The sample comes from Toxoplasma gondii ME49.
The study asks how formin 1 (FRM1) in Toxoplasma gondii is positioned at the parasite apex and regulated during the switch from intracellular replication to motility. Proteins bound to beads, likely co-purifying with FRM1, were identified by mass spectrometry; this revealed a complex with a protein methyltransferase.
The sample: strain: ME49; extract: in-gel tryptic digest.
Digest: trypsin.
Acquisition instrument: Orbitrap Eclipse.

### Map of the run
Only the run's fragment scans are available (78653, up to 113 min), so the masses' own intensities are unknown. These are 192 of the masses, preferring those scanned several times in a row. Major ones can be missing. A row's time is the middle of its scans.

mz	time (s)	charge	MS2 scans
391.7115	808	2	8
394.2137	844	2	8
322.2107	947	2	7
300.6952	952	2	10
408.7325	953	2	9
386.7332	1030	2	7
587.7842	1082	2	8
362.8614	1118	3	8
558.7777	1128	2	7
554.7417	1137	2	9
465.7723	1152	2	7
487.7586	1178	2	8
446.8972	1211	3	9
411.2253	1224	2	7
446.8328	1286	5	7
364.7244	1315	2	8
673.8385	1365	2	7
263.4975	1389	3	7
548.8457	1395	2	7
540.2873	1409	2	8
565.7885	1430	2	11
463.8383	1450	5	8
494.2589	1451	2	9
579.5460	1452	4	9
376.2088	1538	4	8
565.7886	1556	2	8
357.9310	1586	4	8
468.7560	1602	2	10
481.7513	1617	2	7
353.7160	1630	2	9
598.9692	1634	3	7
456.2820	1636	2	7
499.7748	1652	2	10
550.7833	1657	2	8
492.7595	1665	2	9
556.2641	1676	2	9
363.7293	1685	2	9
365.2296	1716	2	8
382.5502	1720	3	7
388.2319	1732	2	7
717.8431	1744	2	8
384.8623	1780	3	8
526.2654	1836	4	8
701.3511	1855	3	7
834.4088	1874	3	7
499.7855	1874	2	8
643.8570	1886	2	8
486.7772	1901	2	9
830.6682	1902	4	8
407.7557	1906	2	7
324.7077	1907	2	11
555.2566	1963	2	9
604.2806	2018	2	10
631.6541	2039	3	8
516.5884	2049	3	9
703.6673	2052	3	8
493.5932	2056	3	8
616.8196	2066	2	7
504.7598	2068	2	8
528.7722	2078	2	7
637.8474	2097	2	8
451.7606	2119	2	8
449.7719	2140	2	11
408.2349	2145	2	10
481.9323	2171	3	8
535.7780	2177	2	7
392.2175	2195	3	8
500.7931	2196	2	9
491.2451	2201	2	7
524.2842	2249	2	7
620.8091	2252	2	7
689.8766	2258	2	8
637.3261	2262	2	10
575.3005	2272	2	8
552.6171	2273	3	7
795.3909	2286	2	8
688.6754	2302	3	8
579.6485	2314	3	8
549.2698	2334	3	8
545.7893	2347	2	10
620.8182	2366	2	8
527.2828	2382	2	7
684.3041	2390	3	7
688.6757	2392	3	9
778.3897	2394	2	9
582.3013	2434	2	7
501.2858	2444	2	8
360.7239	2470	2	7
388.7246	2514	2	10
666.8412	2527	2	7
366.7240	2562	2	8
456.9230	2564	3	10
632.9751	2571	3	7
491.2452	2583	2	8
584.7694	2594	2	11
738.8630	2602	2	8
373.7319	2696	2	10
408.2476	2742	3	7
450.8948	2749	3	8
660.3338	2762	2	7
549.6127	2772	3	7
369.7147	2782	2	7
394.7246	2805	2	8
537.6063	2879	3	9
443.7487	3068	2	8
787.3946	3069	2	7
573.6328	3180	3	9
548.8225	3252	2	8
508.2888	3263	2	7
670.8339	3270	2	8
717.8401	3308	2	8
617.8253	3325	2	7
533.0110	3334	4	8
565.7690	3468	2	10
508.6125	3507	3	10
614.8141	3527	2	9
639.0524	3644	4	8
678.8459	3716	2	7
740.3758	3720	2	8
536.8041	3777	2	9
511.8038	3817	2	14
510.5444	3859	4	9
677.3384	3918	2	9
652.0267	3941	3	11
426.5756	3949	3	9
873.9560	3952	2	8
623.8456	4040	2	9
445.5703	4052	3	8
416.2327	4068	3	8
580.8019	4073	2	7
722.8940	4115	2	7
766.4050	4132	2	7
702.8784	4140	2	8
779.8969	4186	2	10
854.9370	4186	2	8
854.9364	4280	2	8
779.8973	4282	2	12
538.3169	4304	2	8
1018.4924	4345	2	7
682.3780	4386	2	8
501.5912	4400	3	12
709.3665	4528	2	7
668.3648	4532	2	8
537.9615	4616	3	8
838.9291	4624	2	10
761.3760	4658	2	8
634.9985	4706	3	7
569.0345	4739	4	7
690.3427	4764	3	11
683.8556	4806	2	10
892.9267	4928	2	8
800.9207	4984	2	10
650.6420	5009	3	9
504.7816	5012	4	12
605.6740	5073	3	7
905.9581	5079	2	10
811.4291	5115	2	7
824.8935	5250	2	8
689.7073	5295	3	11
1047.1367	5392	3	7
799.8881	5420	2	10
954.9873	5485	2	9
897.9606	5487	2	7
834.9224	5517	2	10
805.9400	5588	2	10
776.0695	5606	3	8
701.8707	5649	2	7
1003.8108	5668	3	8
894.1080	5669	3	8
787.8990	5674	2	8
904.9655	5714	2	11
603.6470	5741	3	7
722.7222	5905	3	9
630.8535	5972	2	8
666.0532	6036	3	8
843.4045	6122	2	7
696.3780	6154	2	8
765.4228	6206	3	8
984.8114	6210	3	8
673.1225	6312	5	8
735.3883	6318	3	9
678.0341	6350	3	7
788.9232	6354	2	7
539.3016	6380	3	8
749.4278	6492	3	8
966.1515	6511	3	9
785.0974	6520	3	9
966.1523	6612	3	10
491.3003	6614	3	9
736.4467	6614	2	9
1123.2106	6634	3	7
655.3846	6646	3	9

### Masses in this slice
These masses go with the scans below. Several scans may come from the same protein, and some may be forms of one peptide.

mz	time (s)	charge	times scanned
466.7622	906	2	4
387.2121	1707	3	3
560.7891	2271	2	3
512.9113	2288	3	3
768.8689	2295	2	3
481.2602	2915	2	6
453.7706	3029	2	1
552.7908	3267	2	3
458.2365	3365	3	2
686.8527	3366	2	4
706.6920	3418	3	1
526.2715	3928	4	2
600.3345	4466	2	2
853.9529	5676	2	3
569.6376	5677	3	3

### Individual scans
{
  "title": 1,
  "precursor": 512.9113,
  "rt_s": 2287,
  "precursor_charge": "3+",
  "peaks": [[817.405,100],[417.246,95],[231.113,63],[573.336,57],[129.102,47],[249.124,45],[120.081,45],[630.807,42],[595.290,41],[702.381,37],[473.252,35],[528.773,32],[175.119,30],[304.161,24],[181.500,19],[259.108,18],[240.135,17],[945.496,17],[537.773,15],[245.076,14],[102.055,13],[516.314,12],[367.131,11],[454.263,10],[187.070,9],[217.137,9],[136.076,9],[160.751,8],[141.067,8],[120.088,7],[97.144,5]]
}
Peak labels:
y1	175.119
y2	304.161
y3	417.246
y4	516.314
y5	573.336
y6	702.381
y7	817.405
y8	945.496
y8²⁺	473.252
y9²⁺	537.773
y10²⁺	595.290
y11²⁺	630.807
y9-H2O²⁺	528.773
b2-H2O	259.108
a1	102.055
a2	249.124
internal AD	187.070
internal DE	245.076
imm(F)	120.081
Putative IDs:
  EFADEKDEGVLER: high
Protein: FUSE-binding protein 2 / KH-type splicing regulatory protein (FUBP2, A0A125YI48)

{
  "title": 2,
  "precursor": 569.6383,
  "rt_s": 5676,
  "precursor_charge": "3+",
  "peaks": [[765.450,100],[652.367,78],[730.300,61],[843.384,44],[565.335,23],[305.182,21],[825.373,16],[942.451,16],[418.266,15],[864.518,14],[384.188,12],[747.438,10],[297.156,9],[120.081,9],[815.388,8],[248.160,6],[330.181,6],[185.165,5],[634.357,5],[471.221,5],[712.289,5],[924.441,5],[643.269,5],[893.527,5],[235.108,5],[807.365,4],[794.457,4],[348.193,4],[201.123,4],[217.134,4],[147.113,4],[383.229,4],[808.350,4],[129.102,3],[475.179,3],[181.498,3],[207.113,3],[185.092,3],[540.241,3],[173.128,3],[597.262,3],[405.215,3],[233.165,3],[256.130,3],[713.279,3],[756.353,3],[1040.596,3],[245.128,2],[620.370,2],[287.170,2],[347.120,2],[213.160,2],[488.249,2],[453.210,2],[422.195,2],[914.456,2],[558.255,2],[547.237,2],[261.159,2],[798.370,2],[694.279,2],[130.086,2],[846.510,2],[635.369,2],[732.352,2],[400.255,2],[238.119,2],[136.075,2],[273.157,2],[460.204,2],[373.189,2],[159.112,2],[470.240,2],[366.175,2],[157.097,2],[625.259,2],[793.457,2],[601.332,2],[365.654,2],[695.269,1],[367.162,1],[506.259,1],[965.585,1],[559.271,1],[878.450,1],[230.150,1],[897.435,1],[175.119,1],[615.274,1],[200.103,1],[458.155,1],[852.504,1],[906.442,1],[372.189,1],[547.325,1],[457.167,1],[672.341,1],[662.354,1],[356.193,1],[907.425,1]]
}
Peak labels:
y1	147.113
y2	248.160
y3	305.182
y4	418.266
y5	565.335
y6	652.367
y7	765.450
y7²⁺	383.229
y8	864.518
b2	185.092
b3	256.130
b4	384.188
b5	471.221
b6	558.255
b7	615.274
b8	730.300
b9	843.384
b10	942.451
y1-H2O	129.102
y1-NH3	130.086
y2-H2O	230.150
y3-H2O	287.170
y4-H2O	400.255
y4-NH3²⁺	201.123
y5-H2O	547.325
y6-H2O	634.357
y7-H2O	747.438
y8-H2O	846.510
b3-H2O	238.119
b4-H2O	366.175
b4-NH3	367.162
b5-H2O	453.210
b6-H2O	540.241
b7-H2O	597.262
b8-H2O	712.289
b8-NH3	713.279
b9-H2O	825.373
b10-H2O	924.441
a2	157.097
a4	356.193
a9	815.388
a10	914.456
internal LV-CO	185.165
internal AQ	200.103
internal SF-CO	207.113
internal LV	213.160
internal FL-CO	233.165
internal SF	235.108
internal FL	261.159
internal PAQ	297.156
internal LSF-H2O	330.181
internal SSGD	347.120
internal LSF	348.193
internal SFLG	405.215
imm(F)	120.081
Putative IDs:
  SPAQSSGDLVLSFLGTK: high
Protein: FUSE-binding protein 2 / KH-type splicing regulatory protein (FUBP2, A0A125YI48)

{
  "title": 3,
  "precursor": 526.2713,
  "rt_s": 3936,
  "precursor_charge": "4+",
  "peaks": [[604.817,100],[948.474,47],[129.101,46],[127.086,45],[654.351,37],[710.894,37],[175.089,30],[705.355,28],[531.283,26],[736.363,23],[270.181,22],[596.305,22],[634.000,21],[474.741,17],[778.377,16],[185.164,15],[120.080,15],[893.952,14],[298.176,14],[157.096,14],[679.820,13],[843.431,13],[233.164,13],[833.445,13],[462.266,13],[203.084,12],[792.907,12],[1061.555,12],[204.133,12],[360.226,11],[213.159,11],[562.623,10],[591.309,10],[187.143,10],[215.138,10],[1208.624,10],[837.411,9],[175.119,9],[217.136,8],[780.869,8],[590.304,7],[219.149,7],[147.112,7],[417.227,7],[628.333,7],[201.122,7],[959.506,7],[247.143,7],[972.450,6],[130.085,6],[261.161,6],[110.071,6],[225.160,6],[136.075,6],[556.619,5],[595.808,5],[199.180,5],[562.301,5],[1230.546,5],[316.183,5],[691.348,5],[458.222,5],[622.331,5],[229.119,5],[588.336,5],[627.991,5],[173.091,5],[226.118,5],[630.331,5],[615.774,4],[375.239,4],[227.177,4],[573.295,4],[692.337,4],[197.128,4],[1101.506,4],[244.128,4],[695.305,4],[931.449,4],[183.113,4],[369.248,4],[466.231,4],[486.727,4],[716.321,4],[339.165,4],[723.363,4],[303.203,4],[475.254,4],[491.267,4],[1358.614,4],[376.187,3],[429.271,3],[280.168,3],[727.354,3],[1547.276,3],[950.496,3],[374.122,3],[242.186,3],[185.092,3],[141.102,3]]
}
Peak labels:
y1	147.112
y2	204.133
y3	303.203
y4	360.226
y5	491.267
y6	562.301
y7	691.348
y8	778.377
y9²⁺	458.222
y10	972.450
y10²⁺	486.727
y11	1101.506
y12	1230.546
y12²⁺	615.774
y13²⁺	679.820
y14²⁺	736.363
y15²⁺	792.907
y16²⁺	843.431
y16³⁺	562.623
y17²⁺	893.952
y17³⁺	596.305
y18²⁺	950.496
y18³⁺	634.000
b2	203.084
y1-H2O	129.101
y1-NH3	130.085
y14-H2O²⁺	727.354
a2	175.089
internal LTTL	429.271
imm(H)	110.071
Putative IDs:
  AMLTTLLKEEGHSEAMGVGK: high
Protein: FUSE-binding protein 2 / KH-type splicing regulatory protein (FUBP2, A0A125YI48)
Another precursor seems to contribute: GVLVFIDKNESSIR (3+), giving b2 157.096, y1 175.119, b3 270.181, b4 369.248, y4 462.266, y5 591.309, y6 705.355, y7 833.445, y8 948.474, y9 1061.555, y10 1208.624

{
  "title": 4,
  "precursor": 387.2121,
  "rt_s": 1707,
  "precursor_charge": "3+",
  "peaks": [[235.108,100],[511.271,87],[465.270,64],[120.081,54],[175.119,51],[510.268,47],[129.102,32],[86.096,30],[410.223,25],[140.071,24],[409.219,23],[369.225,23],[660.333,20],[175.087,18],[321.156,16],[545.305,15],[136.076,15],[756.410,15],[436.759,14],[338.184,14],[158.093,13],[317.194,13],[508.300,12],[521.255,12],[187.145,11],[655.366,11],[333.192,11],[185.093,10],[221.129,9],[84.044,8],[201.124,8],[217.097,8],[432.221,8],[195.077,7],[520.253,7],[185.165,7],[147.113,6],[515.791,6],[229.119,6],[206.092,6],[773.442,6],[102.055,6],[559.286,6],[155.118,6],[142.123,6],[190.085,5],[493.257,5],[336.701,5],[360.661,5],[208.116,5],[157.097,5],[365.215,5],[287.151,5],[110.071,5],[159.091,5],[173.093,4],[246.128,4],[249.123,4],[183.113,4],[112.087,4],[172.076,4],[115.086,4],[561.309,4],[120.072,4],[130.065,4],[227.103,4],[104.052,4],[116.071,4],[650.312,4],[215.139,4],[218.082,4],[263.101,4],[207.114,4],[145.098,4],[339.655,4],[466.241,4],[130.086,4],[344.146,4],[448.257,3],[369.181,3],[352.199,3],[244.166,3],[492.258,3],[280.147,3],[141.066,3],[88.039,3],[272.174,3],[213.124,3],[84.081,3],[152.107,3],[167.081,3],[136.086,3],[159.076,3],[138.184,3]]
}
Peak labels:
y1	175.119
y2	272.174
y3	369.225
y5²⁺	336.701
y6	773.442
y7²⁺	436.759
y8²⁺	465.270
y9²⁺	515.791
b9²⁺	493.257
y1-NH3	158.093
y3-NH3	352.199
y4-NH3	508.300
y5-NH3	655.366
y6-NH3	756.410
b4-H2O	369.181
a1	102.055
imm(E-H2O)	84.044
imm(R-NH3)	112.087
imm(F)	120.081
Putative IDs:
  ETGVTFRPPR: high
Protein: FUSE-binding protein 2 / KH-type splicing regulatory protein (FUBP2, A0A125YI48)

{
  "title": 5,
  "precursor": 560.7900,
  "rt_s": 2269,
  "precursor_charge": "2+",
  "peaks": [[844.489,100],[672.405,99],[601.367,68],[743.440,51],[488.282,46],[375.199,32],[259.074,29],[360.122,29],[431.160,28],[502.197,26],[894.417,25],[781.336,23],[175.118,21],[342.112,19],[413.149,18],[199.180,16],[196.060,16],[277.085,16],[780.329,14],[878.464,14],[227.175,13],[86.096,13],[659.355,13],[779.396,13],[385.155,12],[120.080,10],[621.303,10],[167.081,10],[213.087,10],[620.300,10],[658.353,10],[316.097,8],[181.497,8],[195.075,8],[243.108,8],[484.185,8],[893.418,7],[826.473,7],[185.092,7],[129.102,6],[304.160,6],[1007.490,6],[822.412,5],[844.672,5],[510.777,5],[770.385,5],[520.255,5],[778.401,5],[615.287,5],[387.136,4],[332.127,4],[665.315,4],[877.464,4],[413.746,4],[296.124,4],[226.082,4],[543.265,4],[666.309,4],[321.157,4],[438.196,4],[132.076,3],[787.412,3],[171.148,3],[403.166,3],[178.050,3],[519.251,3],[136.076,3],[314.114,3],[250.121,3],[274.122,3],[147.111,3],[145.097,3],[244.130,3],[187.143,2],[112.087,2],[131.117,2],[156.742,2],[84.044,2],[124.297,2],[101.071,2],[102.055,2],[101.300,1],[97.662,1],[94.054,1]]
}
Peak labels:
y1	175.118
y2	304.160
y3	375.199
y4	488.282
y5	601.367
y6	672.405
y7	743.440
y8	844.489
b2	277.085
y8-H2O	826.473
y8-H2O²⁺	413.746
b2-CH4SO	213.087
b2-H2O	259.074
b3-H2O	360.122
b4-H2O	431.160
b5-H2O	502.197
a1	102.055
internal TAA	244.130
imm(E-H2O)	84.044
imm(L/I)	86.096
imm(R-NH3)	112.087
Putative IDs:
  EM[Oxidation]TAALLAER: high
Protein: FUSE-binding protein 2 / KH-type splicing regulatory protein (FUBP2, A0A125YI48)
Another precursor seems to contribute: LLLC[Carbamidomethyl]TGSEAR (2+), giving b2 227.175, y5 519.251, y6 620.300, y7 780.329, y8 893.418

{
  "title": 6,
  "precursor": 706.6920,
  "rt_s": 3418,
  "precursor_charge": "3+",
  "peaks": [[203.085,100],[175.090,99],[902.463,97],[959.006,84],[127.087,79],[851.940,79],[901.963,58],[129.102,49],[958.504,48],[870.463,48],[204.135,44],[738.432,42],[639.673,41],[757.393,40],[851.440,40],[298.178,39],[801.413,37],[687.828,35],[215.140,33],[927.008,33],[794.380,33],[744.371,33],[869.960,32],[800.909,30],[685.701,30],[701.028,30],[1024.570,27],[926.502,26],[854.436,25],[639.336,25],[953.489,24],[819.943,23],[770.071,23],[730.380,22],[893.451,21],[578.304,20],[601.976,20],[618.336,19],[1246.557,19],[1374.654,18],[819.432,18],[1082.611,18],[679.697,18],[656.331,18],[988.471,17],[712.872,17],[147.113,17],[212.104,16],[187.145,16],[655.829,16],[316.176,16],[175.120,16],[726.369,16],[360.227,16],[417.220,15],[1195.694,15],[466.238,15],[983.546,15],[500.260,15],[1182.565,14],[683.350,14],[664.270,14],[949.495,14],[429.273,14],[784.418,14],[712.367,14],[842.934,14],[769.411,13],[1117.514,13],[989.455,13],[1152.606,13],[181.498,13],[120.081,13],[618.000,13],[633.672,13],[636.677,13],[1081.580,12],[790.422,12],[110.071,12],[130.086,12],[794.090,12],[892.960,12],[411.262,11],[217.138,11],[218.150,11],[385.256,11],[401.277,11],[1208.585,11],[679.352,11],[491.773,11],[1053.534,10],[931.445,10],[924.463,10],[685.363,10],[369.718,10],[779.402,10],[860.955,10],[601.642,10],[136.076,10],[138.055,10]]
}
Relative to scan 3, the neutral mass is about 16.00 Da heavier. Shared peaks include that scan's b2, y1, y2 and y4. Moved by the same mass, divided by the ion's charge: that scan's y6 to 578.304, y8 to 794.380, y11 to 1117.514, y12 to 1246.557, y13²⁺ to 687.828.
Peak labels:
y1	147.113
y2	204.135
y4	360.227
y6	578.304
y8	794.380
y9	931.445
y10	988.471
y11	1117.514
y12	1246.557
y13	1374.654
y13²⁺	687.828
y14²⁺	744.371
y15²⁺	800.909
y16²⁺	851.440
y17²⁺	901.963
y17³⁺	601.642
y18²⁺	958.504
y18³⁺	639.336
b2	203.085
b3	316.176
b4	417.220
y1-H2O	129.102
y1-NH3	130.086
y8-CH4SO	730.380
y10-CH4SO	924.463
y13-CH4SO²⁺	655.829
y14-CH4SO²⁺	712.367
y16-NH3²⁺	842.934
y17-CH4SO²⁺	869.960
y17-H2O²⁺	892.960
y17-NH3²⁺	893.451
y18-CH4SO²⁺	926.502
y18-H2O²⁺	949.495
b5-H2O	500.260
a2	175.090
precursor-CH4SO³⁺	685.363
precursor-NH3³⁺	701.028
internal LTTL	429.273
imm(H)	110.071
y17³⁺ 13C	601.976
y18³⁺ 13C	639.673
y13-CH4SO²⁺ 13C	656.331
y14-CH4SO²⁺ 13C	712.872
y15²⁺ 13C	801.413
y16²⁺ 13C	851.940
y17-CH4SO²⁺ 13C	870.463
y17²⁺ 13C	902.463
y18-CH4SO²⁺ 13C	927.008
y18²⁺ 13C	959.006
Putative IDs:
  AMLTTLLKEEGHSEAM[Oxidation]GVGK: high
Protein: FUSE-binding protein 2 / KH-type splicing regulatory protein (FUBP2, A0A125YI48)

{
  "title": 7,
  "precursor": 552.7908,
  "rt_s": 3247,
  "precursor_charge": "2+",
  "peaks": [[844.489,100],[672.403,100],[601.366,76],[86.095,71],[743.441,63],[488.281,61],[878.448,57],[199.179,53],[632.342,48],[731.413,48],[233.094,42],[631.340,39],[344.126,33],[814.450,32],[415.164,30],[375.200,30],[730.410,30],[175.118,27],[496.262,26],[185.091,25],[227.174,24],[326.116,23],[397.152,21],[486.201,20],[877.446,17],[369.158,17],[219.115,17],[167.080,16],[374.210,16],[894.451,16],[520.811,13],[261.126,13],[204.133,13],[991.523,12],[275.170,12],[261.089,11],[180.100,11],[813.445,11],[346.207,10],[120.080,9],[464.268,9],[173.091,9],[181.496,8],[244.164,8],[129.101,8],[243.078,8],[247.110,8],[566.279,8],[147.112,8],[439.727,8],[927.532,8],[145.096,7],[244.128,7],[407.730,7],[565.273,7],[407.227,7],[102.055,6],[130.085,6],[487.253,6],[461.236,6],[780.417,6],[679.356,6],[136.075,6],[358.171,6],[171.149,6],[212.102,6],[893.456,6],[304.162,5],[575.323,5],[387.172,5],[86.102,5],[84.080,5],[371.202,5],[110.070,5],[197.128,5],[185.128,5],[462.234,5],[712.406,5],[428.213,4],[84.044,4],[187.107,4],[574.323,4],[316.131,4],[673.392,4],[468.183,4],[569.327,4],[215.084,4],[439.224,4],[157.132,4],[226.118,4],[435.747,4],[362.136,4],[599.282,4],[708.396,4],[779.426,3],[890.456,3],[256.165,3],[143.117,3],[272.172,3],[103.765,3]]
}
Compared with scan 5, this peptide measures about 16.00 Da lighter. Shared peaks include that scan's y1, y2, y3, y4, y5, y6, y7 and y8. Shifted by that mass: that scan's b2 to 261.089.
Peak labels:
y1	175.118
y2	304.162
y3	375.200
y4	488.281
y5	601.366
y6	672.403
y7	743.441
y8	844.489
b2	261.089
b3	362.136
y3-NH3	358.171
b2-H2O	243.078
b3-H2O	344.126
b4-H2O	415.164
b5-H2O	486.201
b6-H2O	599.282
a1	102.055
a2	233.094
internal TA-CO	145.096
internal AL-CO	157.132
internal TA	173.091
internal AL	185.128
internal LL-CO	199.179
internal TAA-H2O	226.118
internal LL	227.174
internal TAA	244.128
internal AAL	256.165
imm(E-H2O)	84.044
imm(L/I)	86.095
Putative IDs:
  EMTAALLAER: high
Protein: FUSE-binding protein 2 / KH-type splicing regulatory protein (FUBP2, A0A125YI48)

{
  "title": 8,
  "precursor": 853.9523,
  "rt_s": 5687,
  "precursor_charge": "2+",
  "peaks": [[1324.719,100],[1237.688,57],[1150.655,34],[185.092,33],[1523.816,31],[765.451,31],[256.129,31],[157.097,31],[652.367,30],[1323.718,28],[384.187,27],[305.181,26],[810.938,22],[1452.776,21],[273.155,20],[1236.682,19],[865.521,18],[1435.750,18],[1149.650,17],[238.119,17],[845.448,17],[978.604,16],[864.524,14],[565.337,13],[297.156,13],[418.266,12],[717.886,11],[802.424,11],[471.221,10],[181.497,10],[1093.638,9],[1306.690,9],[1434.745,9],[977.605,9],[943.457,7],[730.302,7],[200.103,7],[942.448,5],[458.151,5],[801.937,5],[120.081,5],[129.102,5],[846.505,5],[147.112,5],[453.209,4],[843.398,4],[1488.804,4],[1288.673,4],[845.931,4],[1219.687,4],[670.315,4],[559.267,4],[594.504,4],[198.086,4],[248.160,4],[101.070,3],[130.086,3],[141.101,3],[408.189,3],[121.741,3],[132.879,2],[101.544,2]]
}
The same neutral mass as scan 2, at another charge and at about the same time. The peaks in common include scan 2's y1, y2, y3, y4, y5, y6, y7 and y8.
Peak labels:
y1	147.112
y2	248.160
y3	305.181
y4	418.266
y5	565.337
y6	652.367
y7	765.451
y8	864.524
y9	977.605
y11	1149.650
y12	1236.682
y13	1323.718
b2	185.092
b3	256.129
b4	384.187
b5	471.221
b8	730.302
b10	942.448
y1-H2O	129.102
y1-NH3	130.086
y8-H2O	846.505
y13-NH3	1306.690
y14-NH3	1434.745
y14-NH3²⁺	717.886
b3-H2O	238.119
b5-H2O	453.209
a2	157.097
precursor-NH3²⁺	845.448
internal AQ	200.103
internal PAQ	297.156
imm(Q)	101.070
imm(F)	120.081
Putative IDs:
  SPAQSSGDLVLSFLGTK: high
Protein: FUSE-binding protein 2 / KH-type splicing regulatory protein (FUBP2, A0A125YI48)

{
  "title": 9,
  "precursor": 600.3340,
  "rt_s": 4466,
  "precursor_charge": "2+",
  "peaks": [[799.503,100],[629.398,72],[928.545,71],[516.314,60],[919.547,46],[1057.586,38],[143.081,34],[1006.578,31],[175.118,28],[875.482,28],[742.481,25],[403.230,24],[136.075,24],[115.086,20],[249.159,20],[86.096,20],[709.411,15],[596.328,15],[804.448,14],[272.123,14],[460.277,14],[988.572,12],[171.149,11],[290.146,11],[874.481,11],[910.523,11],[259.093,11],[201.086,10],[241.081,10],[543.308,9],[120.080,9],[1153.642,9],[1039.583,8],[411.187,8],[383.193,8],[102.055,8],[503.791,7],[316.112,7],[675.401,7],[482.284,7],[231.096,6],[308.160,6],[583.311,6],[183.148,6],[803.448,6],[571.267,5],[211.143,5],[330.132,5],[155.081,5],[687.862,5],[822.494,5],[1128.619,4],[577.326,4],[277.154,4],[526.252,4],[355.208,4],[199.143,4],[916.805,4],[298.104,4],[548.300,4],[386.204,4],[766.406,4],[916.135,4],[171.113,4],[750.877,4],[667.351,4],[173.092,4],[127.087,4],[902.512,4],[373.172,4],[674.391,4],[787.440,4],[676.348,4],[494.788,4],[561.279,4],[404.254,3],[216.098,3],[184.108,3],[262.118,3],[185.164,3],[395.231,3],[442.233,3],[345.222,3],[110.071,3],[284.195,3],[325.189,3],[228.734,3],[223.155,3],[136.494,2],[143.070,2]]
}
Peak labels:
y1	175.118
y2	290.146
y3	403.230
y4	516.314
y5	629.398
y6	742.481
y7	799.503
y8	928.545
y9	1057.586
y10	1128.619
b2	143.081
b3	272.123
b6	571.267
b9	910.523
y3-NH3	386.204
y9-H2O	1039.583
a2	115.086
internal GL	171.113
internal AE-CO	173.092
internal AE	201.086
internal EE-CO	231.096
internal EE-H2O	241.081
internal EE	259.093
internal GLL	284.195
internal EEG-H2O	298.104
internal EEG	316.112
internal AEE	330.132
imm(L/I)	86.096
imm(E)	102.055
Putative IDs:
  AAEEGLLLLDR: high
Protein: FUSE-binding protein 2 / KH-type splicing regulatory protein (FUBP2, A0A125YI48)

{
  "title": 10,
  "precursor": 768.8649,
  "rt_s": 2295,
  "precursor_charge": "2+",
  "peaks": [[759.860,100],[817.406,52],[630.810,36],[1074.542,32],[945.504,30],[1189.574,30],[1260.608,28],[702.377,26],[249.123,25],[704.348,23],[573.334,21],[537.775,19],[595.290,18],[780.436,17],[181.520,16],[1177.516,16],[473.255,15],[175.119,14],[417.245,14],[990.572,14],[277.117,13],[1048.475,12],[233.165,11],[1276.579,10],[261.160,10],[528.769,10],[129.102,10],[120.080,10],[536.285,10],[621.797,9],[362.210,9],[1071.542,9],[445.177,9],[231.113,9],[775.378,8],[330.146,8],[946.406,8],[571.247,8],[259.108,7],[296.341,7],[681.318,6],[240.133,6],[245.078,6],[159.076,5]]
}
Same neutral mass as scan 1, at another charge and at about the same time. Shared peaks include that scan's y5, y6, y7, y8, y8²⁺, y9²⁺, y10²⁺ and y11²⁺.
Peak labels:
y1	175.119
y3	417.245
y5	573.334
y6	702.377
y7	817.406
y8	945.504
y8²⁺	473.255
y9	1074.542
y9²⁺	537.775
y10	1189.574
y10²⁺	595.290
y11	1260.608
y11²⁺	630.810
y12²⁺	704.348
b2	277.117
y9-H2O²⁺	528.769
y11-H2O²⁺	621.797
b2-H2O	259.108
b3-H2O	330.146
b4-H2O	445.177
a2	249.123
precursor-H2O²⁺	759.860
internal DE	245.078
imm(F)	120.080
Putative IDs:
  EFADEKDEGVLER: high
Protein: FUSE-binding protein 2 / KH-type splicing regulatory protein (FUBP2, A0A125YI48)

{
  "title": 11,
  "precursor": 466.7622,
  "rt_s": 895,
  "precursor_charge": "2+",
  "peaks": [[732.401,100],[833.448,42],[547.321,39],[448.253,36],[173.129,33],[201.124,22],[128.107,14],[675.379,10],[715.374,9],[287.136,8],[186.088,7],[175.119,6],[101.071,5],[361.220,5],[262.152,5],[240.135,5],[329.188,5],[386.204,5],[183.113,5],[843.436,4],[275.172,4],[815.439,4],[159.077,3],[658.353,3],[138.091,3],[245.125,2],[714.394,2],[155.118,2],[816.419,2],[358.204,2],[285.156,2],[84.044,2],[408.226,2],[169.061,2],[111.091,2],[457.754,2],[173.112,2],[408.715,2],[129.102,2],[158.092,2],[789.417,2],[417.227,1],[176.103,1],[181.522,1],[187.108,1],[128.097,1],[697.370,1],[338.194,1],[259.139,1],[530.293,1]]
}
Peak labels:
y1	175.119
y2	262.152
y3	361.220
y4	448.253
y5	547.321
y6	675.379
y6²⁺	338.194
y7	732.401
y8	833.448
y8²⁺	417.227
b2	201.124
b4	386.204
y1-NH3	158.092
y2-NH3	245.125
y5-NH3	530.293
y6-NH3	658.353
y6-H2O²⁺	329.188
y7-H2O	714.394
y7-NH3	715.374
y8-H2O	815.439
y8-NH3	816.419
y8-H2O²⁺	408.226
y8-NH3²⁺	408.715
b2-H2O	183.113
b3-H2O	240.135
a2	173.129
precursor-H2O²⁺	457.754
internal TG	159.077
internal GQ	186.088
internal VS	187.108
internal GQV	285.156
internal TGQ	287.136
imm(Q-NH3)	84.044
imm(Q)	101.071
Putative IDs:
  VTGQVSVSR: high
Protein: FUSE-binding protein 2 / KH-type splicing regulatory protein (FUBP2, A0A125YI48)

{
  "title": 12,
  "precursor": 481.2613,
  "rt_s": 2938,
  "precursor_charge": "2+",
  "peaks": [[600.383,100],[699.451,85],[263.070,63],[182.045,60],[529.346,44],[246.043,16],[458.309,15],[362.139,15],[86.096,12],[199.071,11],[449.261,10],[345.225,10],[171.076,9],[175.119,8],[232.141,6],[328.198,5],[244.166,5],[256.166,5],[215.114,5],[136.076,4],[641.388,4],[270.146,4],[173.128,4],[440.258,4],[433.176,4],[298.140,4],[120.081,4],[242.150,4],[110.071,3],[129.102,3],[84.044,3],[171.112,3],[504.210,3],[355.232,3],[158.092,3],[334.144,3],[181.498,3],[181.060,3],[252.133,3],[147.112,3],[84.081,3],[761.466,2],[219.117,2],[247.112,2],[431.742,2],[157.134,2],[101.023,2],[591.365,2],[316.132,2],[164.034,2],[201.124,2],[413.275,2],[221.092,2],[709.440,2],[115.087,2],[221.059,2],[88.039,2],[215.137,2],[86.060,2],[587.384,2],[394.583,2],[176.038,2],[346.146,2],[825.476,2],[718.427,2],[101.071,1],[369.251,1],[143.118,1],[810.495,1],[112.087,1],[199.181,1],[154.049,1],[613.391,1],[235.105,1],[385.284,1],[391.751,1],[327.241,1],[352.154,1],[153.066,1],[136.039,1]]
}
Peak labels:
y1	175.119
y2	232.141
y3	345.225
y4	458.309
y5	529.346
y6	600.383
y7	699.451
b2	263.070
b3	362.139
b4	433.176
b5	504.210
y1-NH3	158.092
y2-NH3	215.114
y3-NH3	328.198
b2-CH4SO	199.071
b3-CH4SO	298.140
a1	88.039
a3	334.144
precursor-CH4SO²⁺	449.261
internal VA-CO	143.118
internal VA	171.112
internal M[Oxidation]V-CO	219.117
internal VAA	242.150
internal M[Oxidation]V	247.112
internal AAI	256.166
internal VAAI	355.232
internal AAII	369.251
imm(L/I)	86.096
imm(R-NH3)	112.087
Putative IDs:
  DM[Oxidation]VAAIIGR: high
Protein: FUSE-binding protein 2 / KH-type splicing regulatory protein (FUBP2, A0A125YI48)

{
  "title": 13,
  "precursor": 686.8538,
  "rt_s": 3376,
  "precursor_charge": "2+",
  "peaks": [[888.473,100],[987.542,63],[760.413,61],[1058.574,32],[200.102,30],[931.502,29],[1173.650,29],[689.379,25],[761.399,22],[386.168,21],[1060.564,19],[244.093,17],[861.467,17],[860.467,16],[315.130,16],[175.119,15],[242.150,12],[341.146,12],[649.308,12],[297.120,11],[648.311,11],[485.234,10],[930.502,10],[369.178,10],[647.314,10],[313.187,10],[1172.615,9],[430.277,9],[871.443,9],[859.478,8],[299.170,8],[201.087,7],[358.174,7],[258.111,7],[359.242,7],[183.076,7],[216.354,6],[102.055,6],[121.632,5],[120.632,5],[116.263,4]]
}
Peak labels:
y1	175.119
y3	359.242
y4	430.277
y6	689.379
y7	760.413
y8	888.473
y9	987.542
y10	1058.574
b3	244.093
b4	315.130
b5	386.168
b6	485.234
y8-NH3	871.443
b4-H2O	297.120
a5	358.174
internal EA-H2O	183.076
internal QA	200.102
internal EA	201.087
internal AAV	242.150
internal GEA	258.111
internal AVQ	299.170
imm(E)	102.055
Putative IDs:
  GGEAAVQAC[Carbamidomethyl]VAALR: high
Protein: FUSE-binding protein 2 / KH-type splicing regulatory protein (FUBP2, A0A125YI48)

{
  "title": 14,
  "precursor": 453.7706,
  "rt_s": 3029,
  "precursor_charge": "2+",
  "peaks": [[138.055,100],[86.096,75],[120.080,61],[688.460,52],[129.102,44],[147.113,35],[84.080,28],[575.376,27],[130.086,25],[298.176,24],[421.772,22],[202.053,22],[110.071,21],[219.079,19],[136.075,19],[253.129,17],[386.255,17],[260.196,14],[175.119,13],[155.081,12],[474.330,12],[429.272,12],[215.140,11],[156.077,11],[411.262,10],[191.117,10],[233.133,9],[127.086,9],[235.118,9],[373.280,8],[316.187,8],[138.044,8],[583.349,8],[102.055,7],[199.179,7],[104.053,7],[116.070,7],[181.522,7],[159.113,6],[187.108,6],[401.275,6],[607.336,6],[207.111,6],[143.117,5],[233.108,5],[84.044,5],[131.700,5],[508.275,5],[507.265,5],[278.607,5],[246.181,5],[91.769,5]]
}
Peak labels:
y1	147.113
y2	260.196
y3	373.280
y4	474.330
y5	575.376
y6	688.460
b2	219.079
y1-H2O	129.102
y1-NH3	130.086
b2-CH4SO	155.081
b6-CH4SO	583.349
precursor-CH4SO²⁺	421.772
internal LTT-H2O	298.176
internal LTT	316.187
internal LTTL	429.272
imm(K-NH3)	84.080
imm(L/I)	86.096
imm(M)	104.053
Putative IDs:
  AM[Oxidation]LTTLLK: high
Protein: FUSE-binding protein 2 / KH-type splicing regulatory protein (FUBP2, A0A125YI48)

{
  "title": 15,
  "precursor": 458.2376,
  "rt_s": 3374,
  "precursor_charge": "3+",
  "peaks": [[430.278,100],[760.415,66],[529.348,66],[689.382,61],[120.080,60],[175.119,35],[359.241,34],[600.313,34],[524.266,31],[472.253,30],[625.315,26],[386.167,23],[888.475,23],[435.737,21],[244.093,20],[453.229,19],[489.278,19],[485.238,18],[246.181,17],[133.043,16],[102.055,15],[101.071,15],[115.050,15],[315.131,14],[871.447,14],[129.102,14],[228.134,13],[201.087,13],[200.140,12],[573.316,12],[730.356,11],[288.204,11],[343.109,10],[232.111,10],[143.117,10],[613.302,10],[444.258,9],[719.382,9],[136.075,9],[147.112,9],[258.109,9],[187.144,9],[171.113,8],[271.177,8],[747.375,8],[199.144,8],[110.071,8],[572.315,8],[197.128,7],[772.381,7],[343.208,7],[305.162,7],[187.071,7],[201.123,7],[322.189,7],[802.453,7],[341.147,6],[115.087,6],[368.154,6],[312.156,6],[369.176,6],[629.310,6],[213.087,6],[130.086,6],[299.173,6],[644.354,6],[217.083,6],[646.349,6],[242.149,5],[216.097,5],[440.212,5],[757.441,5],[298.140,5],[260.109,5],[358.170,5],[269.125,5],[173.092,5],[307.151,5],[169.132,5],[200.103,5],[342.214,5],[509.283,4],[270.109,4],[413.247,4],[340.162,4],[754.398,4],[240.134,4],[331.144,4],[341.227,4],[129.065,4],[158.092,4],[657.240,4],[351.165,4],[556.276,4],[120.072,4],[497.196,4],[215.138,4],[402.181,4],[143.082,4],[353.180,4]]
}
Same neutral mass as scan 13, in a different charge state and at about the same time. Shared peaks include that scan's b5, b6, y1, y3, y4, y6, y7 and y8.
Peak labels:
y1	175.119
y2	288.204
y3	359.241
y4	430.278
y5	529.348
y6	689.382
y7	760.415
y8	888.475
b2	115.050
b3	244.093
b4	315.131
b5	386.167
b6	485.238
b7	613.302
y1-NH3	158.092
y2-NH3	271.177
y3-NH3	342.214
y4-NH3	413.247
y8-NH3	871.447
b5-H2O	368.154
a3	216.097
internal AA-CO	115.087
internal AA	143.082
internal AV-CO	143.117
internal AV	171.113
internal EA-CO	173.092
internal GE	187.071
internal QA	200.103
internal VQ-CO	200.140
internal EA	201.087
internal VQ	228.134
internal C[Carbamidomethyl]V-CO	232.111
internal AAV	242.149
internal GEA	258.109
internal C[Carbamidomethyl]V	260.109
internal AVQ	299.173
internal AC[Carbamidomethyl]V	331.144
internal AC[Carbamidomethyl]VA	402.181
imm(Q)	101.071
imm(E)	102.055
imm(C(cam))	133.043
Putative IDs:
  GGEAAVQAC[Carbamidomethyl]VAALR: high
Protein: FUSE-binding protein 2 / KH-type splicing regulatory protein (FUBP2, A0A125YI48)
Another precursor seems to contribute: RVSEQFTAMFR (3+), giving y2 322.189, b3 343.208, y3 453.229, b4 472.253, y4 524.266, b5 600.313, y5 625.315, b6 747.375, y6 772.381

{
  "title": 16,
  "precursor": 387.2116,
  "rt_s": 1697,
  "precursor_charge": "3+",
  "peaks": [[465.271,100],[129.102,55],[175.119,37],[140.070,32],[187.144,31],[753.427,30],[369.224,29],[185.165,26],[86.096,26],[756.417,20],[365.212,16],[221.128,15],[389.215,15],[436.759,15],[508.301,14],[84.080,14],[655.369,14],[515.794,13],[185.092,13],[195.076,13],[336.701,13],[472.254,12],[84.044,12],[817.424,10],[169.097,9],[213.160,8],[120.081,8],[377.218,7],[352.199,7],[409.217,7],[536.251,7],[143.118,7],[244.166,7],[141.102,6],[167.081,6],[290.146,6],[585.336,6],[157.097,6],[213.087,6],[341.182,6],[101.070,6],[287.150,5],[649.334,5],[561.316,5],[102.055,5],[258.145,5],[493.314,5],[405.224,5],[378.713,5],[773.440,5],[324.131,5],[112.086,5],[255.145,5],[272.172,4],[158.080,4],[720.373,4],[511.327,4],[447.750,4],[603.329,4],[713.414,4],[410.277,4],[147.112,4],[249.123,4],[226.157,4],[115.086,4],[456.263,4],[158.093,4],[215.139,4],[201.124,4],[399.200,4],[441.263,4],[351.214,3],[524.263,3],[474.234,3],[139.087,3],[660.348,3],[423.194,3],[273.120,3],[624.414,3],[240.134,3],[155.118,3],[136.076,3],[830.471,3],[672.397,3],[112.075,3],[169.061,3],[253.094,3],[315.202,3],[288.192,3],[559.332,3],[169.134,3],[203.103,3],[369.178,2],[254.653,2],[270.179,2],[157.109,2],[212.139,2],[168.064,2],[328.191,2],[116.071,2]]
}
Same precursor as scan 4 and at about the same time. Recurring here: that scan's y1, y2, y3, y5²⁺, y6, y7²⁺, y8²⁺ and y9²⁺.
Peak labels:
y1	175.119
y2	272.172
y3	369.224
y5	672.397
y5²⁺	336.701
y6	773.440
y7²⁺	436.759
y8²⁺	465.271
y9²⁺	515.794
y1-H2O	157.109
y1-NH3	158.093
y2-NH3	255.145
y3-H2O	351.214
y3-NH3	352.199
y4-NH3	508.301
y4-NH3²⁺	254.653
y5-NH3	655.369
y5-NH3²⁺	328.191
y6-NH3	756.417
y6-NH3²⁺	378.713
y8-H2O²⁺	456.263
b2-H2O	213.087
b4-H2O	369.178
a1	102.055
a2	203.103
internal TGV-H2O	240.134
internal TGV	258.145
internal TFR	405.224
imm(E-H2O)	84.044
imm(R-NH3)	112.086
imm(F)	120.081
Putative IDs:
  ETGVTFRPPR: high
Protein: FUSE-binding protein 2 / KH-type splicing regulatory protein (FUBP2, A0A125YI48)
Another precursor seems to contribute: TLKPALM[Oxidation]VDR (3+), giving b2 215.139, y2 290.146, y3 389.215, b5 511.327, y4 536.251, b6 624.414, y5 649.334, y6 720.373, y7 817.424

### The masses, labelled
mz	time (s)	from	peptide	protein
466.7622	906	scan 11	VTGQVSVSR	FUBP2
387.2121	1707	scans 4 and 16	ETGVTFRPPR	FUBP2
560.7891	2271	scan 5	EM[Oxidation]TAALLAER	FUBP2
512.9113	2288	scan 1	EFADEKDEGVLER	FUBP2
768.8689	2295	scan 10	EFADEKDEGVLER	FUBP2
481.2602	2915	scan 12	DM[Oxidation]VAAIIGR	FUBP2
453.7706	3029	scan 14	AM[Oxidation]LTTLLK	FUBP2
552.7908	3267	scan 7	EMTAALLAER	FUBP2
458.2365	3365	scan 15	GGEAAVQAC[Carbamidomethyl]VAALR	FUBP2
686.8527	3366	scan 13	GGEAAVQAC[Carbamidomethyl]VAALR	FUBP2
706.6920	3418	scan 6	AMLTTLLKEEGHSEAM[Oxidation]GVGK	FUBP2
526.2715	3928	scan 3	AMLTTLLKEEGHSEAMGVGK	FUBP2
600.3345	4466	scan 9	AAEEGLLLLDR	FUBP2
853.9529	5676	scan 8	SPAQSSGDLVLSFLGTK	FUBP2
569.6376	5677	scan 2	SPAQSSGDLVLSFLGTK	FUBP2

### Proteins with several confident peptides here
- Scans 1, 2, 3, 4, 5, 6, 7, 8, 9, 10, 11, 12, 13, 14, 15 and 16: 10 peptides of FUSE-binding protein 2 / KH-type splicing regulatory protein (FUBP2, A0A125YI48). These scans cover residues 598-617, 634-660, 668-697, 725-738, 744-756 and 762-770 of its 941 residues.